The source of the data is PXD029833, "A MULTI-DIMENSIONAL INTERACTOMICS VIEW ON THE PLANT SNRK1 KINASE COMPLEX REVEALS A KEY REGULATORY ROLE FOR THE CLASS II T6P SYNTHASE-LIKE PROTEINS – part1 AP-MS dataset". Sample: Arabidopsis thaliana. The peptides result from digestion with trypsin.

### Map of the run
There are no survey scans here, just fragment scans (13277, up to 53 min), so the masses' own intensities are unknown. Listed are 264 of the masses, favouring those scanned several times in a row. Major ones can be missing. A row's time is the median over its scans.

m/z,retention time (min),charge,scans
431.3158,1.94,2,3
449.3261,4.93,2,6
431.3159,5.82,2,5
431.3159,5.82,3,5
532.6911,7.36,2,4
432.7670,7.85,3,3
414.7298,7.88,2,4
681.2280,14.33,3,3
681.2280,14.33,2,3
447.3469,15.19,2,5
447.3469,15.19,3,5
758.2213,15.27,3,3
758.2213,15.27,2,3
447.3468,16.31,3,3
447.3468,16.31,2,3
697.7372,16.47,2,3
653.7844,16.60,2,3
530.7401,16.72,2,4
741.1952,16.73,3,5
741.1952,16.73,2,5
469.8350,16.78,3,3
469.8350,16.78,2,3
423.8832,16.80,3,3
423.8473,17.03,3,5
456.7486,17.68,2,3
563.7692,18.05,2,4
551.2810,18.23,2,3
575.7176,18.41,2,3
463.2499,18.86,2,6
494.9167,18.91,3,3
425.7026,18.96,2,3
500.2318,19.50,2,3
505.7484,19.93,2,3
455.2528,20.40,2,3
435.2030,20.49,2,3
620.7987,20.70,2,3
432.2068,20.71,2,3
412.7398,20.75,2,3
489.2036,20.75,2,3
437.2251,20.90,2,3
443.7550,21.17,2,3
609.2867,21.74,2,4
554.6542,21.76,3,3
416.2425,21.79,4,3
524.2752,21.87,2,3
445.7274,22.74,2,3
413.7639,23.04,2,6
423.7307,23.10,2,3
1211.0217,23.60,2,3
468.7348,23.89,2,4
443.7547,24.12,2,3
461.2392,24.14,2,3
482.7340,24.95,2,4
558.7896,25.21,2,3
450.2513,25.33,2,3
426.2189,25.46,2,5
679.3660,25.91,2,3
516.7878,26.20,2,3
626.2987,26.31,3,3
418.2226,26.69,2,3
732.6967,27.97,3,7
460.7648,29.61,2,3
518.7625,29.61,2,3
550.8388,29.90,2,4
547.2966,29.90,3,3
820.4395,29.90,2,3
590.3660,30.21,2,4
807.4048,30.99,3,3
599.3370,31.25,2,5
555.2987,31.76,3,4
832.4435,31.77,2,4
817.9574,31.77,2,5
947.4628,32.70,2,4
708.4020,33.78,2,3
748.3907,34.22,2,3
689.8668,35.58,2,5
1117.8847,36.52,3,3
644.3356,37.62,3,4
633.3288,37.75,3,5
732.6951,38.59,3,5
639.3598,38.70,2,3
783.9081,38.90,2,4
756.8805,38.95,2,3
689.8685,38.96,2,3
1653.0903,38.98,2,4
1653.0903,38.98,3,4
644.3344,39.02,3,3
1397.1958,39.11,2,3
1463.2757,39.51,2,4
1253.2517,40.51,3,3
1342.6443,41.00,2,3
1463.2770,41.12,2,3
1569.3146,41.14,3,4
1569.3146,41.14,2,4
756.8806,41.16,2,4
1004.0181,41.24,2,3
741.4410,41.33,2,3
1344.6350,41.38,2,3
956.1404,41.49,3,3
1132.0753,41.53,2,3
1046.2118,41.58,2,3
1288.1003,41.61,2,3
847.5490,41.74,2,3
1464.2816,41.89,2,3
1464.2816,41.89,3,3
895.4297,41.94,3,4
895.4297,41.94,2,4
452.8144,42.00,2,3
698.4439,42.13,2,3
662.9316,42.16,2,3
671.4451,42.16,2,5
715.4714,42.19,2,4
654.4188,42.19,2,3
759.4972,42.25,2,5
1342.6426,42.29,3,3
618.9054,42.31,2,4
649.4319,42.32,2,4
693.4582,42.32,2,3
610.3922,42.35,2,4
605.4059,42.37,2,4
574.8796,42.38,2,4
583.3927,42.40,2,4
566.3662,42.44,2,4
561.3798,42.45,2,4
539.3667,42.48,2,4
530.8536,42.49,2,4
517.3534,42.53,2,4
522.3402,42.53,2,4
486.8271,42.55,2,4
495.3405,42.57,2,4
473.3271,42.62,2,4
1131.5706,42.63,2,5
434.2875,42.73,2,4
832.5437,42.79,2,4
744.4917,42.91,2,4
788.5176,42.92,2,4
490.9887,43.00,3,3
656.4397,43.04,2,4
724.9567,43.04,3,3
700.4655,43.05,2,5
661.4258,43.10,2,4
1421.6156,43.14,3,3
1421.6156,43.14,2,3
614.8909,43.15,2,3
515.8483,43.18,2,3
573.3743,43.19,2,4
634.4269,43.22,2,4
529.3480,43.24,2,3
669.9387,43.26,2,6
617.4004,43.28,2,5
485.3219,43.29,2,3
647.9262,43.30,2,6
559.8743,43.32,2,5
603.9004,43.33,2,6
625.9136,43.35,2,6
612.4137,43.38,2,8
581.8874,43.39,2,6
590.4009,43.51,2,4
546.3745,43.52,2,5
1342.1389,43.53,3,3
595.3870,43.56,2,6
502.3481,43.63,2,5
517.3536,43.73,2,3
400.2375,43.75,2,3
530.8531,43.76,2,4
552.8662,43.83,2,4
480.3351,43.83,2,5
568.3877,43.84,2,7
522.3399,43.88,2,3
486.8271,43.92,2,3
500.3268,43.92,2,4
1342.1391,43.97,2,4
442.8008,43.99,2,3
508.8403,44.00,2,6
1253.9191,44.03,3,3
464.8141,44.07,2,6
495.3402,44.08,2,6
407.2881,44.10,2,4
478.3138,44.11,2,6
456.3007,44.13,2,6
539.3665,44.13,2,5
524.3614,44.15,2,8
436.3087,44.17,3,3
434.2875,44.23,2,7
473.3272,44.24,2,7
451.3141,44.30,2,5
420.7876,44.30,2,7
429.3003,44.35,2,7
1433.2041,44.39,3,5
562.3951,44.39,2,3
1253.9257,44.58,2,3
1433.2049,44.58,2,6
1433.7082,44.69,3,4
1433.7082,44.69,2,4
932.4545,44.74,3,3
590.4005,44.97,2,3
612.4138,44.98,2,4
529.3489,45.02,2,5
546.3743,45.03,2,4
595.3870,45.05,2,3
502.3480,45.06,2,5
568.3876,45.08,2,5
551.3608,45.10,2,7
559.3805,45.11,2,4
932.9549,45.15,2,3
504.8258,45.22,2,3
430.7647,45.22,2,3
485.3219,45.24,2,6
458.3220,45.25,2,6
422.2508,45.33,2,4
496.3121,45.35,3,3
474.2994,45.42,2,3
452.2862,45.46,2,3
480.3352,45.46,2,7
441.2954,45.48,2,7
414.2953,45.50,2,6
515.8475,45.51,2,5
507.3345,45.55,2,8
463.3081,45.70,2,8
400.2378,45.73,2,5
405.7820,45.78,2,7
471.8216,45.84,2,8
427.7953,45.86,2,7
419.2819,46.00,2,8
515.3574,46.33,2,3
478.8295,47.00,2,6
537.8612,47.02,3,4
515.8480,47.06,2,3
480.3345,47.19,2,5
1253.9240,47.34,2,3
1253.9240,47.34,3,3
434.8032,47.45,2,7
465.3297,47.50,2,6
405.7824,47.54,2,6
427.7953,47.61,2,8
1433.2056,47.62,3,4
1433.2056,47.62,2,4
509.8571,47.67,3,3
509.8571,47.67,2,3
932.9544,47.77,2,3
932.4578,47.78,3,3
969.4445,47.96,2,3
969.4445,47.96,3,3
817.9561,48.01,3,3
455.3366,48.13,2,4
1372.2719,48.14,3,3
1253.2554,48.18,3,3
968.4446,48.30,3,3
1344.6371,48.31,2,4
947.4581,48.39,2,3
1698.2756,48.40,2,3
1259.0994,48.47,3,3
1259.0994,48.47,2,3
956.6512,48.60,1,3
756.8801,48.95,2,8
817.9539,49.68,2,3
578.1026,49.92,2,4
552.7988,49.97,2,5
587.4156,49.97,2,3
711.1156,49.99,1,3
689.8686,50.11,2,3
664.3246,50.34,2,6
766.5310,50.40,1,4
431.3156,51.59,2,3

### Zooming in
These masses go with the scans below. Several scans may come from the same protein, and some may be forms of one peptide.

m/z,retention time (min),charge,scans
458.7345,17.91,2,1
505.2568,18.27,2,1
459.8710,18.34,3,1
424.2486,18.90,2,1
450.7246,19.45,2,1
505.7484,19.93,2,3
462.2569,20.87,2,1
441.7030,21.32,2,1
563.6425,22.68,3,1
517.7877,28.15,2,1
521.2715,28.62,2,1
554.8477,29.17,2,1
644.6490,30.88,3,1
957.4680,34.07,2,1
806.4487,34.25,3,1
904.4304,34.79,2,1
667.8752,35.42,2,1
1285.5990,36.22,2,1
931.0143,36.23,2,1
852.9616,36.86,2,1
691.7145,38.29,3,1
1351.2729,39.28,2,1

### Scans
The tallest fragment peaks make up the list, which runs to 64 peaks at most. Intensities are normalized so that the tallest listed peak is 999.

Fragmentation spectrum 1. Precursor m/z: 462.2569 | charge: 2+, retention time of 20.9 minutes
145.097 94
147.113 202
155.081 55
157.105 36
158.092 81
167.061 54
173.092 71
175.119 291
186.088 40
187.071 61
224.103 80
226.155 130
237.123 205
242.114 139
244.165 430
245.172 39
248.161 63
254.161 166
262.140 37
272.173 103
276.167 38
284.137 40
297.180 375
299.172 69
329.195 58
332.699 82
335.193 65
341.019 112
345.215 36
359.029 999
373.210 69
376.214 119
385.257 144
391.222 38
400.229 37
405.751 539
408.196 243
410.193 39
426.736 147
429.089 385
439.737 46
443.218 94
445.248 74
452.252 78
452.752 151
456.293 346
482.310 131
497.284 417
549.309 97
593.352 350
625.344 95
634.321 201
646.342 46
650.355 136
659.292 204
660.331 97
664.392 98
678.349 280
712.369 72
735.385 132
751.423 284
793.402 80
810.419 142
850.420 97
Marked peaks: 175.12 is y(1), 400.23 is y(3), 497.28 is y(4), 625.34 is y(5), 810.42 is y(7), 299.17 is b(3), 158.09 is y(1)-NH3, 793.40 is y(7)-NH3
Top candidate: LGQQPPQR
Est. probability: 90%
Other candidates: n/a

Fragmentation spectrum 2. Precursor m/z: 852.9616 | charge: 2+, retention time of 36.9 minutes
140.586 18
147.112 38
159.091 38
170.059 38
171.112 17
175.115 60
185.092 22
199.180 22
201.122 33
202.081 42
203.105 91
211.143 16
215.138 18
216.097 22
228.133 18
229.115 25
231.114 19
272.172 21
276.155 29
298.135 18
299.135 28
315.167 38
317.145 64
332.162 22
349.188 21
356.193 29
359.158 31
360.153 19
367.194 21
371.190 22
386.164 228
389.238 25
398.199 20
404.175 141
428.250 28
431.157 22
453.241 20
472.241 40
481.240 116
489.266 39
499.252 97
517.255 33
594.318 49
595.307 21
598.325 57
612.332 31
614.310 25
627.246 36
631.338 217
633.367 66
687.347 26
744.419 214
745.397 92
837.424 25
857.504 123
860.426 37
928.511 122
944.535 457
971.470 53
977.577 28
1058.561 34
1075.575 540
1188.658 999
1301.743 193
Marked peaks: 147.11 is y(1), 276.16 is y(2), 389.24 is y(3), 631.34 is y(5), 744.42 is y(6), 857.50 is y(7), 944.54 is y(8), 1075.58 is y(9), 1188.66 is y(10), 1301.74 is y(11), 317.15 is b(3), 404.18 is b(4), 517.26 is b(5), 614.31 is y(5)-NH3, 185.09 is b(2)-H2O, 299.14 is b(3)-H2O, 386.16 is b(4)-H2O, 499.25 is b(5)-H2O, 612.33 is b(6)-H2O, 489.27 is a(5), 201.12 is internal SI, 202.08 is internal NS, 216.10 is internal TN, 228.13 is internal IN, 315.17 is internal NSI, 332.16 is internal LMS, 356.19 is internal INQ, 371.19 is internal QLE, 428.25 is internal NSIL
Top candidate: TTNSILMSLINQLEK
Est. probability: 99%
Other candidates: n/a

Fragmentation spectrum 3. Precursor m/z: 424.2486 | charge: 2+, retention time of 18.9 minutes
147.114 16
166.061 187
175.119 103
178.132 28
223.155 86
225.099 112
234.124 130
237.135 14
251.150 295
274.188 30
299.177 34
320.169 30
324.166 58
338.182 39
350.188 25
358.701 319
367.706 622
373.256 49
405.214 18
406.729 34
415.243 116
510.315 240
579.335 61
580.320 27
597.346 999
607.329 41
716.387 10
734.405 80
Marked peaks: 175.12 is y(1), 274.19 is y(2), 373.26 is y(3), 510.32 is y(4), 597.35 is y(5), 299.18 is y(5)^2, 734.41 is y(6), 367.71 is y(6)^2, 251.15 is b(2), 338.18 is b(3), 579.34 is y(5)-H2O, 580.32 is y(5)-NH3, 358.70 is y(6)-H2O^2, 320.17 is b(3)-H2O, 223.16 is a(2), 415.24 is prec-H2O^2, 225.10 is internal HS, 237.14 is internal HV, 324.17 is internal SHV
Top candidate: IHSHVVR
Est. probability: 99%
Other candidates: n/a

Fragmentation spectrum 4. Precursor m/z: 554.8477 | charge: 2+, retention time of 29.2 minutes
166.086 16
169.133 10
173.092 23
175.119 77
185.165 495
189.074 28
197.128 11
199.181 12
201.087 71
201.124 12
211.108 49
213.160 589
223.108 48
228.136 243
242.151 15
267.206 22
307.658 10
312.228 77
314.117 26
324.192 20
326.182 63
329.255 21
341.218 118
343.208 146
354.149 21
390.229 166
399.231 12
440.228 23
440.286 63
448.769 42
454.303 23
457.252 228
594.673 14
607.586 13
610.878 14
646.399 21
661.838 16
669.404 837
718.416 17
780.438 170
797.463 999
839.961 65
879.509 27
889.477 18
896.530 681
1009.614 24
Marked peaks: -
Top candidate: no peptide assigned

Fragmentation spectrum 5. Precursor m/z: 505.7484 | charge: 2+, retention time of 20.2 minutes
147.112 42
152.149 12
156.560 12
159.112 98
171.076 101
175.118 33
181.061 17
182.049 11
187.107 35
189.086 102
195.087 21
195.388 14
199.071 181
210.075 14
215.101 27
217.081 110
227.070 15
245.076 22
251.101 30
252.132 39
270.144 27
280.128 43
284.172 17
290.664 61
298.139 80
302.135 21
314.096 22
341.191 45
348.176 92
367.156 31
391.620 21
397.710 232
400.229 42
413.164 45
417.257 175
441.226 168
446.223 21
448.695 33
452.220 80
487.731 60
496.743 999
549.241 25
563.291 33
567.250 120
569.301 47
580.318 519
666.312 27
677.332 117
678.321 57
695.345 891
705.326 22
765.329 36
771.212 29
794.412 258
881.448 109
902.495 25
Marked peaks: 147.11 is y(1), 417.26 is y(3), 580.32 is y(4), 290.66 is y(4)^2, 695.35 is y(5), 348.18 is y(5)^2, 794.41 is y(6), 397.71 is y(6)^2, 881.45 is y(7), 441.23 is y(7)^2, 217.08 is b(2), 400.23 is y(3)-NH3, 563.29 is y(4)-NH3, 677.33 is y(5)-H2O, 678.32 is y(5)-NH3, 199.07 is b(2)-H2O, 298.14 is b(3)-H2O, 413.16 is b(4)-H2O, 189.09 is a(2), 496.74 is prec-H2O^2, 159.11 is internal SV-CO, 187.11 is internal SV, 215.10 is internal VD, 302.14 is internal SVD, 549.24 is internal DYNR
Top candidate: ESVDYNRK
Est. probability: 99%
Other candidates: n/a

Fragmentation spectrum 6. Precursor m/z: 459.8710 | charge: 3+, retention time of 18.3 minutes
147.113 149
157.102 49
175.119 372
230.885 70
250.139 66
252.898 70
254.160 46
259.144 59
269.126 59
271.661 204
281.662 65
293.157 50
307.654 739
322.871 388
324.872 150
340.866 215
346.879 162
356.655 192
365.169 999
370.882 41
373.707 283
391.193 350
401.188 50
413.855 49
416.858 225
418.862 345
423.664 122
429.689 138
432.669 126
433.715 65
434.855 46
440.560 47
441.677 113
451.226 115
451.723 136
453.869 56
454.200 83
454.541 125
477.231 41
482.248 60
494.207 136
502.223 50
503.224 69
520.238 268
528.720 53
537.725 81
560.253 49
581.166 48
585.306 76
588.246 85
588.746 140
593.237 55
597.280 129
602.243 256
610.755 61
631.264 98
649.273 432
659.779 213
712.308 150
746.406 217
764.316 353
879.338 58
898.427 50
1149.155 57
Marked peaks: 175.12 is y(1), 391.19 is y(3), 520.24 is y(4), 649.27 is y(5), 764.32 is y(6), 879.34 is y(7), 250.14 is b(4)^2, 307.65 is b(5)^2, 365.17 is b(6)^2, 429.69 is b(7)^2, 494.21 is b(8)^2, 537.73 is b(9)^2, 602.24 is b(10)^2, 502.22 is y(4)-H2O, 631.26 is y(5)-H2O, 482.25 is b(4)-NH3, 597.28 is b(5)-NH3, 712.31 is b(6)-NH3, 356.66 is b(6)-NH3^2, 528.72 is b(9)-H2O^2, 593.24 is b(10)-H2O^2, 453.87 is prec-H2O^3, 454.20 is prec-NH3^3
Top candidate: RRGEDDEESER
Est. probability: 99%
Other candidates: n/a

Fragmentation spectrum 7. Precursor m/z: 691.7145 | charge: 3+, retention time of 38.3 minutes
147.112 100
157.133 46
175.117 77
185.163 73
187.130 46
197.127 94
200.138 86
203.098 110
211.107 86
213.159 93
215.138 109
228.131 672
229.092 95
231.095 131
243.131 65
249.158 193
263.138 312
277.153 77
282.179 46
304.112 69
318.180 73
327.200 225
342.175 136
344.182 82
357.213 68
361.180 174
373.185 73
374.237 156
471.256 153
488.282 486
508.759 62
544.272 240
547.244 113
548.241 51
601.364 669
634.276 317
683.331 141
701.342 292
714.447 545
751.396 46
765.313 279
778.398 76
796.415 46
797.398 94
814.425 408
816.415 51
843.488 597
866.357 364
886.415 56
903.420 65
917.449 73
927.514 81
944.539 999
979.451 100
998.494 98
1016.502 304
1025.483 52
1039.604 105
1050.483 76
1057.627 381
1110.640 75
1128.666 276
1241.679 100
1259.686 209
Marked peaks: 147.11 is y(1), 374.24 is y(3), 488.28 is y(4), 601.36 is y(5), 714.45 is y(6), 843.49 is y(7), 944.54 is y(8), 1057.63 is y(9), 1128.67 is y(10), 1259.69 is y(11), 228.13 is b(2), 327.20 is b(3), 701.34 is b(7), 814.43 is b(8), 1016.50 is b(10), 357.21 is y(3)-NH3, 471.26 is y(4)-NH3, 927.51 is y(8)-NH3, 1039.60 is y(9)-H2O, 1110.64 is y(10)-H2O, 1241.68 is y(11)-H2O, 211.11 is b(2)-NH3, 683.33 is b(7)-H2O, 796.42 is b(8)-H2O, 797.40 is b(8)-NH3, 998.49 is b(10)-H2O, 200.14 is a(2), 197.13 is internal LT-H2O, 215.14 is internal LT, 229.09 is internal NN, 231.10 is internal TE, 243.13 is internal EI, 304.11 is internal SSE, 342.18 is internal INN, 344.18 is internal LTE
Top candidate: INVASSEIMALTELINNLK
Est. probability: 99%
Other candidates: n/a

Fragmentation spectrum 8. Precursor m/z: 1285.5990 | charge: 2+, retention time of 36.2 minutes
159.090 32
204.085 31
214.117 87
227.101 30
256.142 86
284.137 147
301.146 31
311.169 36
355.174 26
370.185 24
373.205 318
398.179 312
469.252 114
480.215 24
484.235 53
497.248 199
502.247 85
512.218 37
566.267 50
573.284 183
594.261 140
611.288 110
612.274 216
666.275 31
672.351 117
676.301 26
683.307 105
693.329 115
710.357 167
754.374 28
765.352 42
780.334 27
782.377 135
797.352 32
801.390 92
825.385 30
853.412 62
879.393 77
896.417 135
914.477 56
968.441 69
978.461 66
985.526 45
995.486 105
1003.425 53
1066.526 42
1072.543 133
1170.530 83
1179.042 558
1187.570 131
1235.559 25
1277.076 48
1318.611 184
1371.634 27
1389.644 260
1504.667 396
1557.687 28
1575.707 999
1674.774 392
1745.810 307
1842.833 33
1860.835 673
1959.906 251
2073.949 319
Marked peaks: 373.21 is y(3), 502.25 is y(4), 573.28 is y(5), 672.35 is y(6), 801.39 is y(7), 914.48 is y(8), 1072.54 is y(10), 1187.57 is y(11), 1318.61 is y(12), 1389.64 is y(13), 1504.67 is y(14), 1575.71 is y(15), 1674.77 is y(16), 1745.81 is y(17), 1860.84 is y(18), 1959.91 is y(19), 2073.95 is y(20), 1179.04 is y(22)^2, 214.12 is b(2), 311.17 is b(3), 497.25 is b(4), 611.29 is b(5), 710.36 is b(6), 825.39 is b(7), 896.42 is b(8), 995.49 is b(9), 1066.53 is b(10), 484.24 is y(4)-H2O, 1371.63 is y(13)-H2O, 1557.69 is y(15)-H2O, 1842.83 is y(18)-H2O, 480.22 is b(4)-NH3, 594.26 is b(5)-NH3, 693.33 is b(6)-NH3, 879.39 is b(8)-NH3, 978.46 is b(9)-NH3, 1235.56 is b(12)-NH3, 469.25 is a(4), 1277.08 is prec-NH3^2, 227.10 is internal EP, 256.14 is internal PW-CO, 284.14 is internal PW, 398.18 is internal NPW, 512.22 is internal NPWN, 612.27 is internal PWNVD, 683.31 is internal PWNVDA, 159.09 is W immonium
Top candidate: VNPWNVDAVADAMDSALEVAEPEK
Est. probability: 90%
Other candidates: n/a

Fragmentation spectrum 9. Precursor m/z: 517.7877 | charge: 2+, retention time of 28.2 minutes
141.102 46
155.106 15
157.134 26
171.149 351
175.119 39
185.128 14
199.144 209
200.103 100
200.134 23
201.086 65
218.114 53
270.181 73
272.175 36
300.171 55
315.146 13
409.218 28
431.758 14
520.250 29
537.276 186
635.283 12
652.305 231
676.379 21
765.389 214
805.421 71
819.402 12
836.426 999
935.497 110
Marked peaks: 175.12 is y(1), 409.22 is y(3), 537.28 is y(4), 652.31 is y(5), 765.39 is y(6), 836.43 is y(7), 935.50 is y(8), 199.14 is b(2), 270.18 is b(3), 520.25 is y(4)-NH3, 635.28 is y(5)-NH3, 819.40 is y(7)-NH3, 171.15 is a(2), 157.13 is internal AL-CO, 185.13 is internal AL
Top candidate: VVALDQSFR
Est. probability: 99%
Other candidates: n/a

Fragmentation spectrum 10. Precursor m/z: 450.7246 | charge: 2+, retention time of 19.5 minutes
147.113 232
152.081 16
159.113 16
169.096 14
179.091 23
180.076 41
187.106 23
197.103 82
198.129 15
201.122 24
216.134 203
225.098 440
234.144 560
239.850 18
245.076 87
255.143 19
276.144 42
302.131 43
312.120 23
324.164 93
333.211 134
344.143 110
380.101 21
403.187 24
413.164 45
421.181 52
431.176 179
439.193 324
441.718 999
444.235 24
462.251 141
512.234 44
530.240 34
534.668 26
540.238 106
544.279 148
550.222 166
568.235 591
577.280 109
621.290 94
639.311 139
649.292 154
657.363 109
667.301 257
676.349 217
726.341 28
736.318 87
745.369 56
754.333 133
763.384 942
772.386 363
Marked peaks: 147.11 is y(1), 234.14 is y(2), 333.21 is y(3), 462.25 is y(4), 577.28 is y(5), 676.35 is y(6), 763.38 is y(7), 225.10 is b(2), 324.16 is b(3), 439.19 is b(4), 568.24 is b(5), 667.30 is b(6), 754.33 is b(7), 216.13 is y(2)-H2O, 745.37 is y(7)-H2O, 421.18 is b(4)-H2O, 550.22 is b(5)-H2O, 649.29 is b(6)-H2O, 736.32 is b(7)-H2O, 197.10 is a(2), 540.24 is a(5), 639.31 is a(6), 726.34 is a(7), 441.72 is prec-H2O^2, 159.11 is internal SV-CO, 169.10 is internal SV-H2O, 187.11 is internal SV, 245.08 is internal DE, 344.14 is internal VDE, 431.18 is internal SVDE
Top candidate: HSVDEVSK
Est. probability: 99%
Other candidates: n/a

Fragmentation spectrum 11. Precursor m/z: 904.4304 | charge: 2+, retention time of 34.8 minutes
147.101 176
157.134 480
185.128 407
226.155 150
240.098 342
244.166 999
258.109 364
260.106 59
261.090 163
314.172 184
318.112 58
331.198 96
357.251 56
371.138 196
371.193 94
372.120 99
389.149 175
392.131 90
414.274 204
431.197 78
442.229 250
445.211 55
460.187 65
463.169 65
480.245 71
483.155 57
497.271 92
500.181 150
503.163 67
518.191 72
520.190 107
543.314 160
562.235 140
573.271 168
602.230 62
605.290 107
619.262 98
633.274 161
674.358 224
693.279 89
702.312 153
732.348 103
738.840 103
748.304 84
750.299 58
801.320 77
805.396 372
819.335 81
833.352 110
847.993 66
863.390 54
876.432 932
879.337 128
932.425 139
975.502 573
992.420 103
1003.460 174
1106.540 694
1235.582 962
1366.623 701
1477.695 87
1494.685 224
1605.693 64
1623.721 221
Marked peaks: 244.17 is y(2), 357.25 is y(3), 414.27 is y(4), 543.31 is y(5), 674.36 is y(6), 805.40 is y(7), 876.43 is y(8), 975.50 is y(9), 1106.54 is y(10), 1235.58 is y(11), 1366.62 is y(12), 1494.69 is y(13), 1623.72 is y(14), 185.13 is b(2), 314.17 is b(3), 442.23 is b(4), 573.27 is b(5), 702.31 is b(6), 833.35 is b(7), 932.43 is b(8), 1003.46 is b(9), 226.16 is y(2)-H2O, 738.84 is y(13)-H2O^2, 157.13 is a(2), 240.10 is internal EQ-H2O, 258.11 is internal EQ, 260.11 is internal QM, 261.09 is internal ME, 318.11 is internal MEG, 371.14 is internal EQM-H2O, 371.19 is internal IEQ, 389.15 is internal EQM, 392.13 is internal MEM, 431.20 is internal EMVA, 463.17 is internal AMME, 518.19 is internal EQME, 520.19 is internal QMEM
Top candidate: AIEQMEMVAMMEGIPK
Est. probability: 99%
Other candidates: n/a

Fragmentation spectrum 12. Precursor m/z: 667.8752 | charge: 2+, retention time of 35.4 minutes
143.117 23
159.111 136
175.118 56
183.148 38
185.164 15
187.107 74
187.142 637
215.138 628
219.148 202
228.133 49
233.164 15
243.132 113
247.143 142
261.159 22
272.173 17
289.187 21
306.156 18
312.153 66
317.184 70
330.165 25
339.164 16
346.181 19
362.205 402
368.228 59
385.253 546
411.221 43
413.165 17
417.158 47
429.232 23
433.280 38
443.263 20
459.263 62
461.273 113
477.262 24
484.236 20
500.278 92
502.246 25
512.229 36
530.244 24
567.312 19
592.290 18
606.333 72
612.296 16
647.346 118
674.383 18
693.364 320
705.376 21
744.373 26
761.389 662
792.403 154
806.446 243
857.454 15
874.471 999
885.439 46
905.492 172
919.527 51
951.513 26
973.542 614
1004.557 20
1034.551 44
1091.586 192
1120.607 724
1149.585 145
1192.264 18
Marked peaks: 175.12 is y(1), 385.25 is y(3), 500.28 is y(4), 647.35 is y(5), 761.39 is y(6), 874.47 is y(7), 973.54 is y(8), 1120.61 is y(9), 215.14 is b(2), 362.21 is b(3), 461.27 is b(4), 368.23 is y(3)-NH3, 857.45 is y(7)-NH3, 443.26 is b(4)-H2O, 187.14 is a(2), 433.28 is a(4), 219.15 is internal FV-CO, 228.13 is internal IN, 233.16 is internal LF-CO, 247.14 is internal FV, 261.16 is internal LF
Top candidate: TLFVINFDPIR
Est. probability: 99%
Other candidates: n/a

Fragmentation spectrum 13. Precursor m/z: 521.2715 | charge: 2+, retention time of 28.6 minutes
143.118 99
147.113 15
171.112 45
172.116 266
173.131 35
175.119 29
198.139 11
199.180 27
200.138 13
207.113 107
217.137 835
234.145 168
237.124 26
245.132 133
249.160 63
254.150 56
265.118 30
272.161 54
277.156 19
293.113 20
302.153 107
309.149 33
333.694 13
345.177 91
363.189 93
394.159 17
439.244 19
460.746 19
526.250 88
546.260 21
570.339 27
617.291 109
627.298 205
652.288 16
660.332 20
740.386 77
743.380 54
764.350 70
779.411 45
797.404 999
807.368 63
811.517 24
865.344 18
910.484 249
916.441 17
Marked peaks: 147.11 is y(1), 234.15 is y(2), 363.19 is y(3), 526.25 is y(4), 627.30 is y(5), 740.39 is y(6), 797.40 is y(7), 910.48 is y(8), 245.13 is b(2), 302.15 is b(3), 345.18 is y(3)-H2O, 217.14 is a(2), 143.12 is internal LG-CO, 171.11 is internal LG, 237.12 is internal TY-CO, 254.15 is internal GLT-H2O, 265.12 is internal TY, 272.16 is internal GLT, 293.11 is internal YE, 394.16 is internal TYE
Top candidate: MLGLTYESK
Est. probability: 99%
Other candidates: n/a

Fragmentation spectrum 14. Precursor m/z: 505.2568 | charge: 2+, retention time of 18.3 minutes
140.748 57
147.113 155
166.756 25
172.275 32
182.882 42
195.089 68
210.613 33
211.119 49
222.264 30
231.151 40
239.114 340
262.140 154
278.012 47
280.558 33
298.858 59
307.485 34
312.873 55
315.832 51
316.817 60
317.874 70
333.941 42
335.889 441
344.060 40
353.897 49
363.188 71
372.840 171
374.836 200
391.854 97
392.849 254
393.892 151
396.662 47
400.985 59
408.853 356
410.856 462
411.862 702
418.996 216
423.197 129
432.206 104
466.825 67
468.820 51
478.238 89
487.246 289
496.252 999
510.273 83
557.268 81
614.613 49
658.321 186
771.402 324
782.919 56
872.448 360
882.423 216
Marked peaks: 147.11 is y(1), 262.14 is y(2), 363.19 is y(3), 557.27 is y(5), 658.32 is y(6), 771.40 is y(7), 872.45 is y(8), 239.11 is b(2), 510.27 is b(5), 432.21 is b(8)^2, 423.20 is b(8)-H2O^2, 211.12 is a(2), 496.25 is prec-H2O^2
Top candidate: HTLTGHTDK
Est. probability: 99%
Other candidates: n/a

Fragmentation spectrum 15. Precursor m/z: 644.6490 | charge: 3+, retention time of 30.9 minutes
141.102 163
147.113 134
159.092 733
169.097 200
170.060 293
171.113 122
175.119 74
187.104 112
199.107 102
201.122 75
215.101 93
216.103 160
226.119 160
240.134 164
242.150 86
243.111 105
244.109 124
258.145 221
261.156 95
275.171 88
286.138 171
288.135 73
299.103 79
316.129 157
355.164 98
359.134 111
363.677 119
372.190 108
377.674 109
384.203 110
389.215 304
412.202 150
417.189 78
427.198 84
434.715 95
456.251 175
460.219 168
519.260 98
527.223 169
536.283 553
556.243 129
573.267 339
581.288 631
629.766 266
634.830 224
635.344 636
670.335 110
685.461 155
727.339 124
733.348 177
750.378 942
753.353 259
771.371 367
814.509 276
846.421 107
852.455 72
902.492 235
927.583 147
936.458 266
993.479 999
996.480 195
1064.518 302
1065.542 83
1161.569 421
Marked peaks: 147.11 is y(1), 275.17 is y(2), 389.22 is y(3), 536.28 is y(4), 750.38 is y(6), 936.46 is y(7), 993.48 is y(8), 1064.52 is y(9), 1161.57 is y(10), 581.29 is y(10)^2, 316.13 is b(2), 573.27 is b(4), 771.37 is b(6), 434.72 is b(7)^2, 996.48 is b(9), 258.15 is y(2)-NH3, 372.19 is y(3)-NH3, 519.26 is y(4)-NH3, 733.35 is y(6)-NH3, 460.22 is y(7)-NH3^2, 427.20 is b(3)-NH3, 556.24 is b(4)-NH3, 753.35 is b(6)-H2O, 377.67 is b(6)-NH3^2, 288.14 is a(2), 141.10 is internal PA-CO, 169.10 is internal PA, 171.11 is internal PT-CO, 199.11 is internal PT, 215.10 is internal DV, 226.12 is internal PAG, 243.11 is internal NQ, 244.11 is internal GW, 359.13 is internal GWD, 527.22 is internal PAGWD, 159.09 is W immonium
Top candidate: WEKEPTPAGWDVFNQK
Est. probability: 99%
Other candidates: n/a

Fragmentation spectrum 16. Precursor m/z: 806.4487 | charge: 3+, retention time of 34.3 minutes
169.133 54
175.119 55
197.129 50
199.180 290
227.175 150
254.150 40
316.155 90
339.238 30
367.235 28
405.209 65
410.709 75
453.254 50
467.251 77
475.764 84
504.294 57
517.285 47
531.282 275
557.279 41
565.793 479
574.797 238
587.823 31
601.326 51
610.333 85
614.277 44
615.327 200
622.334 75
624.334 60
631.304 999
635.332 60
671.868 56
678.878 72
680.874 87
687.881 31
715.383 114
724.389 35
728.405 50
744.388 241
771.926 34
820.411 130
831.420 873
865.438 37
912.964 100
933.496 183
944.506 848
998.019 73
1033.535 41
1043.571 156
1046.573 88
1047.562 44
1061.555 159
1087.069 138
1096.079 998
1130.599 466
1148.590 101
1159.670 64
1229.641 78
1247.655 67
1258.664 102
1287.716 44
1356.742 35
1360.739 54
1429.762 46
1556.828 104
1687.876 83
Marked peaks: 175.12 is y(1), 405.21 is y(3), 631.30 is y(5), 316.16 is y(5)^2, 744.39 is y(6), 831.42 is y(7), 944.51 is y(8), 1043.57 is y(9), 1130.60 is y(10), 1258.66 is y(11), 1556.83 is y(14), 1687.88 is y(15), 912.96 is y(16)^2, 998.02 is y(18)^2, 1047.56 is y(19)^2, 1096.08 is y(20)^2, 227.18 is b(2), 1046.57 is b(10), 1159.67 is b(11), 1287.72 is b(12), 687.88 is b(13)^2, 614.28 is y(5)-NH3, 1087.07 is y(20)-H2O^2, 1356.74 is b(13)-H2O, 678.88 is b(13)-H2O^2, 728.41 is b(14)-H2O^2, 199.18 is a(2), 169.13 is internal PV-CO, 197.13 is internal PV, 254.15 is internal PVG, 367.24 is internal LPVG, 504.29 is internal PVGIH, 635.33 is internal PVGIHM
Top candidate: ILPVGIHMGQLQSVLSLPETER
Est. probability: 99%
Other candidates: n/a

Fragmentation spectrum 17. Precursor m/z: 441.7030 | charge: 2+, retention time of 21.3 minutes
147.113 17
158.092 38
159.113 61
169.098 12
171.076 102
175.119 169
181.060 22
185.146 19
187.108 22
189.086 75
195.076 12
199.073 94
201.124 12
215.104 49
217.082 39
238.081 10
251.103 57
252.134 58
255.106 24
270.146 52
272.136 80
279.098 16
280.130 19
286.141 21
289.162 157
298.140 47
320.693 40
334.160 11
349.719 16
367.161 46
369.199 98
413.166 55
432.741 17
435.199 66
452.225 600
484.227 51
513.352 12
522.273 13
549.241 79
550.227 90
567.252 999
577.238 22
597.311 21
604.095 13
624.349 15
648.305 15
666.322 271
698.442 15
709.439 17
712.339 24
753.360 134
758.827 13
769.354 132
Against scan 5, the neutral mass is about 128.09 Da lighter. Shared peaks include scan 5's b(2). Shifted by that mass: scan 5's y(3) to 289.16 (y(2) here), y(4) to 452.23 (y(3) here), y(5) to 567.25 (y(4) here), y(6) to 666.32 (y(5) here), y(7) to 753.36 (y(6) here).
Marked peaks: 175.12 is y(1), 289.16 is y(2), 452.23 is y(3), 567.25 is y(4), 666.32 is y(5), 753.36 is y(6), 217.08 is b(2), 158.09 is y(1)-NH3, 272.14 is y(2)-NH3, 435.20 is y(3)-NH3, 549.24 is y(4)-H2O, 550.23 is y(4)-NH3, 648.31 is y(5)-H2O, 199.07 is b(2)-H2O, 298.14 is b(3)-H2O, 413.17 is b(4)-H2O, 189.09 is a(2), 159.11 is internal SV-CO, 169.10 is internal SV-H2O, 187.11 is internal SV, 215.10 is internal VD, 251.10 is internal DY-CO, 279.10 is internal DY
Top candidate: ESVDYNR
Est. probability: 99%
Other candidates: n/a

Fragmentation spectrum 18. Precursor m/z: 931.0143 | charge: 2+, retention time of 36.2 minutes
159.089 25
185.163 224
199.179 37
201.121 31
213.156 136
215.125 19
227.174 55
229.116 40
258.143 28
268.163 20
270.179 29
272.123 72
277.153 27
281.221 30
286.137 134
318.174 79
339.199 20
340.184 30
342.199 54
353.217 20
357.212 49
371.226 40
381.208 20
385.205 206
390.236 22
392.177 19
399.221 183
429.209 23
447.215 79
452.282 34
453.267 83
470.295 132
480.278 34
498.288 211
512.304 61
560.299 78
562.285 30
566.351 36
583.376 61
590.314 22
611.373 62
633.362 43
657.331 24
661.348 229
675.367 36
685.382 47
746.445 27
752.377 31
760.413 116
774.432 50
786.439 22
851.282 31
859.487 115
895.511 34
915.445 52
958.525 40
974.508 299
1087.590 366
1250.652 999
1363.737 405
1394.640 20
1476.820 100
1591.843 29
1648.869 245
Marked peaks: 318.17 is y(3), 447.22 is y(4), 560.30 is y(5), 661.35 is y(6), 760.41 is y(7), 859.49 is y(8), 974.51 is y(9), 1087.59 is y(10), 1250.65 is y(11), 1363.74 is y(12), 1476.82 is y(13), 1591.84 is y(14), 1648.87 is y(15), 213.16 is b(2), 270.18 is b(3), 385.21 is b(4), 498.29 is b(5), 611.37 is b(6), 774.43 is b(7), 429.21 is y(4)-H2O, 480.28 is b(5)-H2O, 185.16 is a(2), 357.21 is a(4), 470.30 is a(5), 583.38 is a(6), 199.18 is internal LI-CO, 201.12 is internal VT, 227.17 is internal LI, 229.12 is internal DL, 272.12 is internal VGD, 277.15 is internal IY, 286.14 is internal GDL, 342.20 is internal DLI, 390.24 is internal LIY, 392.18 is internal YLD, 399.22 is internal GDLI
Top candidate: LVGDLIYLDVVTLEGNK
Est. probability: 90%
Other candidates: n/a

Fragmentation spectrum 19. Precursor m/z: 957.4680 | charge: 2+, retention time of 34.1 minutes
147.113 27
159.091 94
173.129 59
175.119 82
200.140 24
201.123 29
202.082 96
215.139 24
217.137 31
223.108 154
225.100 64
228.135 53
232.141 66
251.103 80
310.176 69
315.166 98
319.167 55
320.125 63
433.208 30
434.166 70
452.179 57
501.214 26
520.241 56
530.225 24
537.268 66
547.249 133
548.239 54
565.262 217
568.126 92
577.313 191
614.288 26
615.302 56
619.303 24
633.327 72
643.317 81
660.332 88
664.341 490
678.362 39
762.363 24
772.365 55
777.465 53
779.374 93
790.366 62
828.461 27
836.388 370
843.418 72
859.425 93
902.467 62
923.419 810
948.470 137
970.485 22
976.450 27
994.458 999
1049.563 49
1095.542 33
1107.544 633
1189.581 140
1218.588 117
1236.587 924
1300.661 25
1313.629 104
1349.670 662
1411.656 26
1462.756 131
Marked peaks: 175.12 is y(1), 232.14 is y(2), 577.31 is y(5), 664.34 is y(6), 779.37 is y(7), 836.39 is y(8), 923.42 is y(9), 994.46 is y(10), 1107.54 is y(11), 1236.59 is y(12), 1349.67 is y(13), 1462.76 is y(14), 251.10 is b(2), 452.18 is b(4), 565.26 is b(5), 976.45 is y(10)-H2O, 320.13 is b(3)-H2O, 434.17 is b(4)-H2O, 547.25 is b(5)-H2O, 548.24 is b(5)-NH3, 660.33 is b(6)-H2O, 790.37 is b(7)-NH3, 902.47 is b(8)-H2O, 223.11 is a(2), 537.27 is a(5), 948.47 is prec-H2O^2, 200.14 is internal NL-CO, 202.08 is internal SN, 228.14 is internal NL, 315.17 is internal SNL, 433.21 is internal SPTF
Top candidate: SYSNLLELASGDSPTFGR
Est. probability: 99%
Other candidates: n/a

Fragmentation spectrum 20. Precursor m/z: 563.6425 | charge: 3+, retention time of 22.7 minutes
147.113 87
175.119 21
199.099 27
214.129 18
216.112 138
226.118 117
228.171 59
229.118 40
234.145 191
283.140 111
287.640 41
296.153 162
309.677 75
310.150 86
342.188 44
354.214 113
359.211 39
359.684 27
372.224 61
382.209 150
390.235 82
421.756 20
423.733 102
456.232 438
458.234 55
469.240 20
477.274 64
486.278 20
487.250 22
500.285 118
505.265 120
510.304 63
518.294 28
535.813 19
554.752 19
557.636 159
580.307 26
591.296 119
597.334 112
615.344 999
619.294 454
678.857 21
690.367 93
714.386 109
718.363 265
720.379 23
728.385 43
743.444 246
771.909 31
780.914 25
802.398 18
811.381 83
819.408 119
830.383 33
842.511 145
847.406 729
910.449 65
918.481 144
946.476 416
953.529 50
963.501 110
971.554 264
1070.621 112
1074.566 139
Marked peaks: 147.11 is y(1), 234.15 is y(2), 390.24 is y(4), 518.29 is y(5), 615.34 is y(6), 743.44 is y(7), 372.22 is y(7)^2, 842.51 is y(8), 421.76 is y(8)^2, 971.55 is y(9), 486.28 is y(9)^2, 1070.62 is y(10), 535.81 is y(10)^2, 214.13 is b(2), 342.19 is b(3), 456.23 is b(4), 619.29 is b(5), 310.15 is b(5)^2, 718.36 is b(6), 359.68 is b(6)^2, 847.41 is b(7), 946.48 is b(8), 1074.57 is b(9), 678.86 is b(12)^2, 728.39 is b(13)^2, 771.91 is b(14)^2, 500.29 is y(5)-H2O, 597.33 is y(6)-H2O, 477.27 is y(9)-H2O^2, 830.38 is b(7)-NH3, 591.30 is a(5), 690.37 is a(6), 819.41 is a(7), 918.48 is a(8), 557.64 is prec-H2O^3, 226.12 is internal PQ, 228.17 is internal VK, 229.12 is internal VE, 283.14 is internal PQG, 354.21 is internal KPQ, 382.21 is internal PQGV, 469.24 is internal PQGVS
Top candidate: RGQNYVEVKPQGVSK
Est. probability: 99%
Other candidates: n/a

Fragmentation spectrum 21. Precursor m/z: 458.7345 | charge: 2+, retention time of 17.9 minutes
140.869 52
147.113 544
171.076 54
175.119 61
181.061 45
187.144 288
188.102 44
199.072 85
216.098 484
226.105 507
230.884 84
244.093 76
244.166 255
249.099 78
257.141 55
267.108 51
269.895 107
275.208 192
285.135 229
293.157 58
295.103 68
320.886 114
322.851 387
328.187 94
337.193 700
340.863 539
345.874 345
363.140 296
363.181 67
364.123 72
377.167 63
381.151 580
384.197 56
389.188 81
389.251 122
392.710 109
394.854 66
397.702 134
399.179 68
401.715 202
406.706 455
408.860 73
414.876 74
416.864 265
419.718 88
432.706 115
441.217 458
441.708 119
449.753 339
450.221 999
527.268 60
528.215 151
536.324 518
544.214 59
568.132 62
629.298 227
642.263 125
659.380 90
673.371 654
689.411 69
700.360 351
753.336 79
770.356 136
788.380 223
Marked peaks: 147.11 is y(1), 275.21 is y(2), 389.25 is y(3), 536.32 is y(4), 673.37 is y(5), 337.19 is y(5)^2, 401.72 is y(6)^2, 244.09 is b(2), 381.15 is b(3), 528.22 is b(4), 642.26 is b(5), 770.36 is b(6), 392.71 is y(6)-H2O^2, 363.14 is b(3)-H2O, 364.12 is b(3)-NH3, 753.34 is b(6)-NH3, 377.17 is b(6)-NH3^2, 216.10 is a(2), 450.22 is prec-NH3^2, 249.10 is internal EH-H2O, 257.14 is internal HF-CO, 267.11 is internal EH, 285.14 is internal HF, 399.18 is internal HFN
Top candidate: NEHFNKK
Est. probability: 99%
Other candidates: n/a

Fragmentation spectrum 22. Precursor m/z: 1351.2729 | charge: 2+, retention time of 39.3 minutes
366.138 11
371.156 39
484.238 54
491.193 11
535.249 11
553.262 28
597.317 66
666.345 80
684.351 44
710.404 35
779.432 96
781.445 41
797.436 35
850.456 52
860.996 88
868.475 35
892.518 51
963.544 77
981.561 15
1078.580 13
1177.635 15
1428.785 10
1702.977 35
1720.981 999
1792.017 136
Marked peaks: 1720.98 is y(17), 861.00 is y(17)^2, 1792.02 is y(18), 684.35 is b(7), 797.44 is b(8), 981.56 is b(10), 1702.98 is y(17)-H2O, 553.26 is b(6)-H2O, 666.35 is b(7)-H2O, 779.43 is b(8)-H2O, 892.52 is b(9)-H2O, 963.54 is b(10)-H2O, 371.16 is internal PASD, 484.24 is internal PASDL
Top candidate: SLPASDLILAPPVSVDDLALAVINAVK
Est. probability: 60%
Other candidates: n/a

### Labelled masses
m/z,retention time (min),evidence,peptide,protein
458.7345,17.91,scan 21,NEHFNKK,Pre-mRNA-splicing factor SYF2 (A0A5S9WYU9)
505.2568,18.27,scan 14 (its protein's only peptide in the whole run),HTLTGHTDK,ATG16 (rests on one peptide)
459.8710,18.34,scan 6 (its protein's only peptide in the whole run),RRGEDDEESER,hypothetical protein (A0A178UDA4) (rests on one peptide)
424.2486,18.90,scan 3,IHSHVVR,RPS26C (or a close relative)
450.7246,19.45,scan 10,HSVDEVSK,Serine-threonine kinase receptor-associated protein (Q9SSS7)
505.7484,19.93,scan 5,ESVDYNRK,Mutator-like transposase (A0MEZ6)
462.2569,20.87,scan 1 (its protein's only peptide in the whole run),LGQQPPQR,YAK1 (rests on one peptide)
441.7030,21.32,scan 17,ESVDYNR,Mutator-like transposase (A0MEZ6)
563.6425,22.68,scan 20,RGQNYVEVKPQGVSK,TPS6
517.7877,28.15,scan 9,VVALDQSFR,TPS6
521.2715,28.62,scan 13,MLGLTYESK,TPS6
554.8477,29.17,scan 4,unknown,-
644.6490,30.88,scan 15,WEKEPTPAGWDVFNQK,Pre-mRNA-splicing factor SYF2 (A0A5S9WYU9)
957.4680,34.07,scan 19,SYSNLLELASGDSPTFGR,TPS6
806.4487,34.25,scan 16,ILPVGIHMGQLQSVLSLPETER,TPS6
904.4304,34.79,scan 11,AIEQMEMVAMMEGIPK,Mutator-like transposase (A0MEZ6)
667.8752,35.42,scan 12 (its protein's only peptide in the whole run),TLFVINFDPIR,RS31 (or a close relative) (rests on one peptide)
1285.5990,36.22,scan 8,VNPWNVDAVADAMDSALEVAEPEK,TPS6
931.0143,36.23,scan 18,LVGDLIYLDVVTLEGNK,FMT
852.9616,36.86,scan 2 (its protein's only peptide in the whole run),TTNSILMSLINQLEK,LIP5 (rests on one peptide)
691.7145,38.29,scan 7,INVASSEIMALTELINNLK,CIP1
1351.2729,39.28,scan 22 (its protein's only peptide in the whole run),SLPASDLILAPPVSVDDLALAVINAVK (uncertain),"NAD(P)-binding domain-containing protein (A0A5S9WKU3), if the peptide is right (rests on one peptide)"

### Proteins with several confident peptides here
- Scans 5, 11 and 17: 3 peptides of Mutator-like transposase (A0MEZ6). These scans cover residues 20-35 and 86-93 of its 133 residues.
- Scans 8, 9, 13, 16, 19 and 20: 6 peptides of Alpha,alpha-trehalose-phosphate synthase [UDP-forming] 6 (TPS6, Q94AH8). These scans cover residues 5-22, 284-292, 309-330, 505-528, 578-586 and 755-769 of its 860 residues.
- Scans 15 and 21: 2 peptides of Pre-mRNA-splicing factor SYF2 (C24_LOCUS7879, A0A5S9WYU9). These scans cover residues 183-198 and 284-290 of its 314 residues.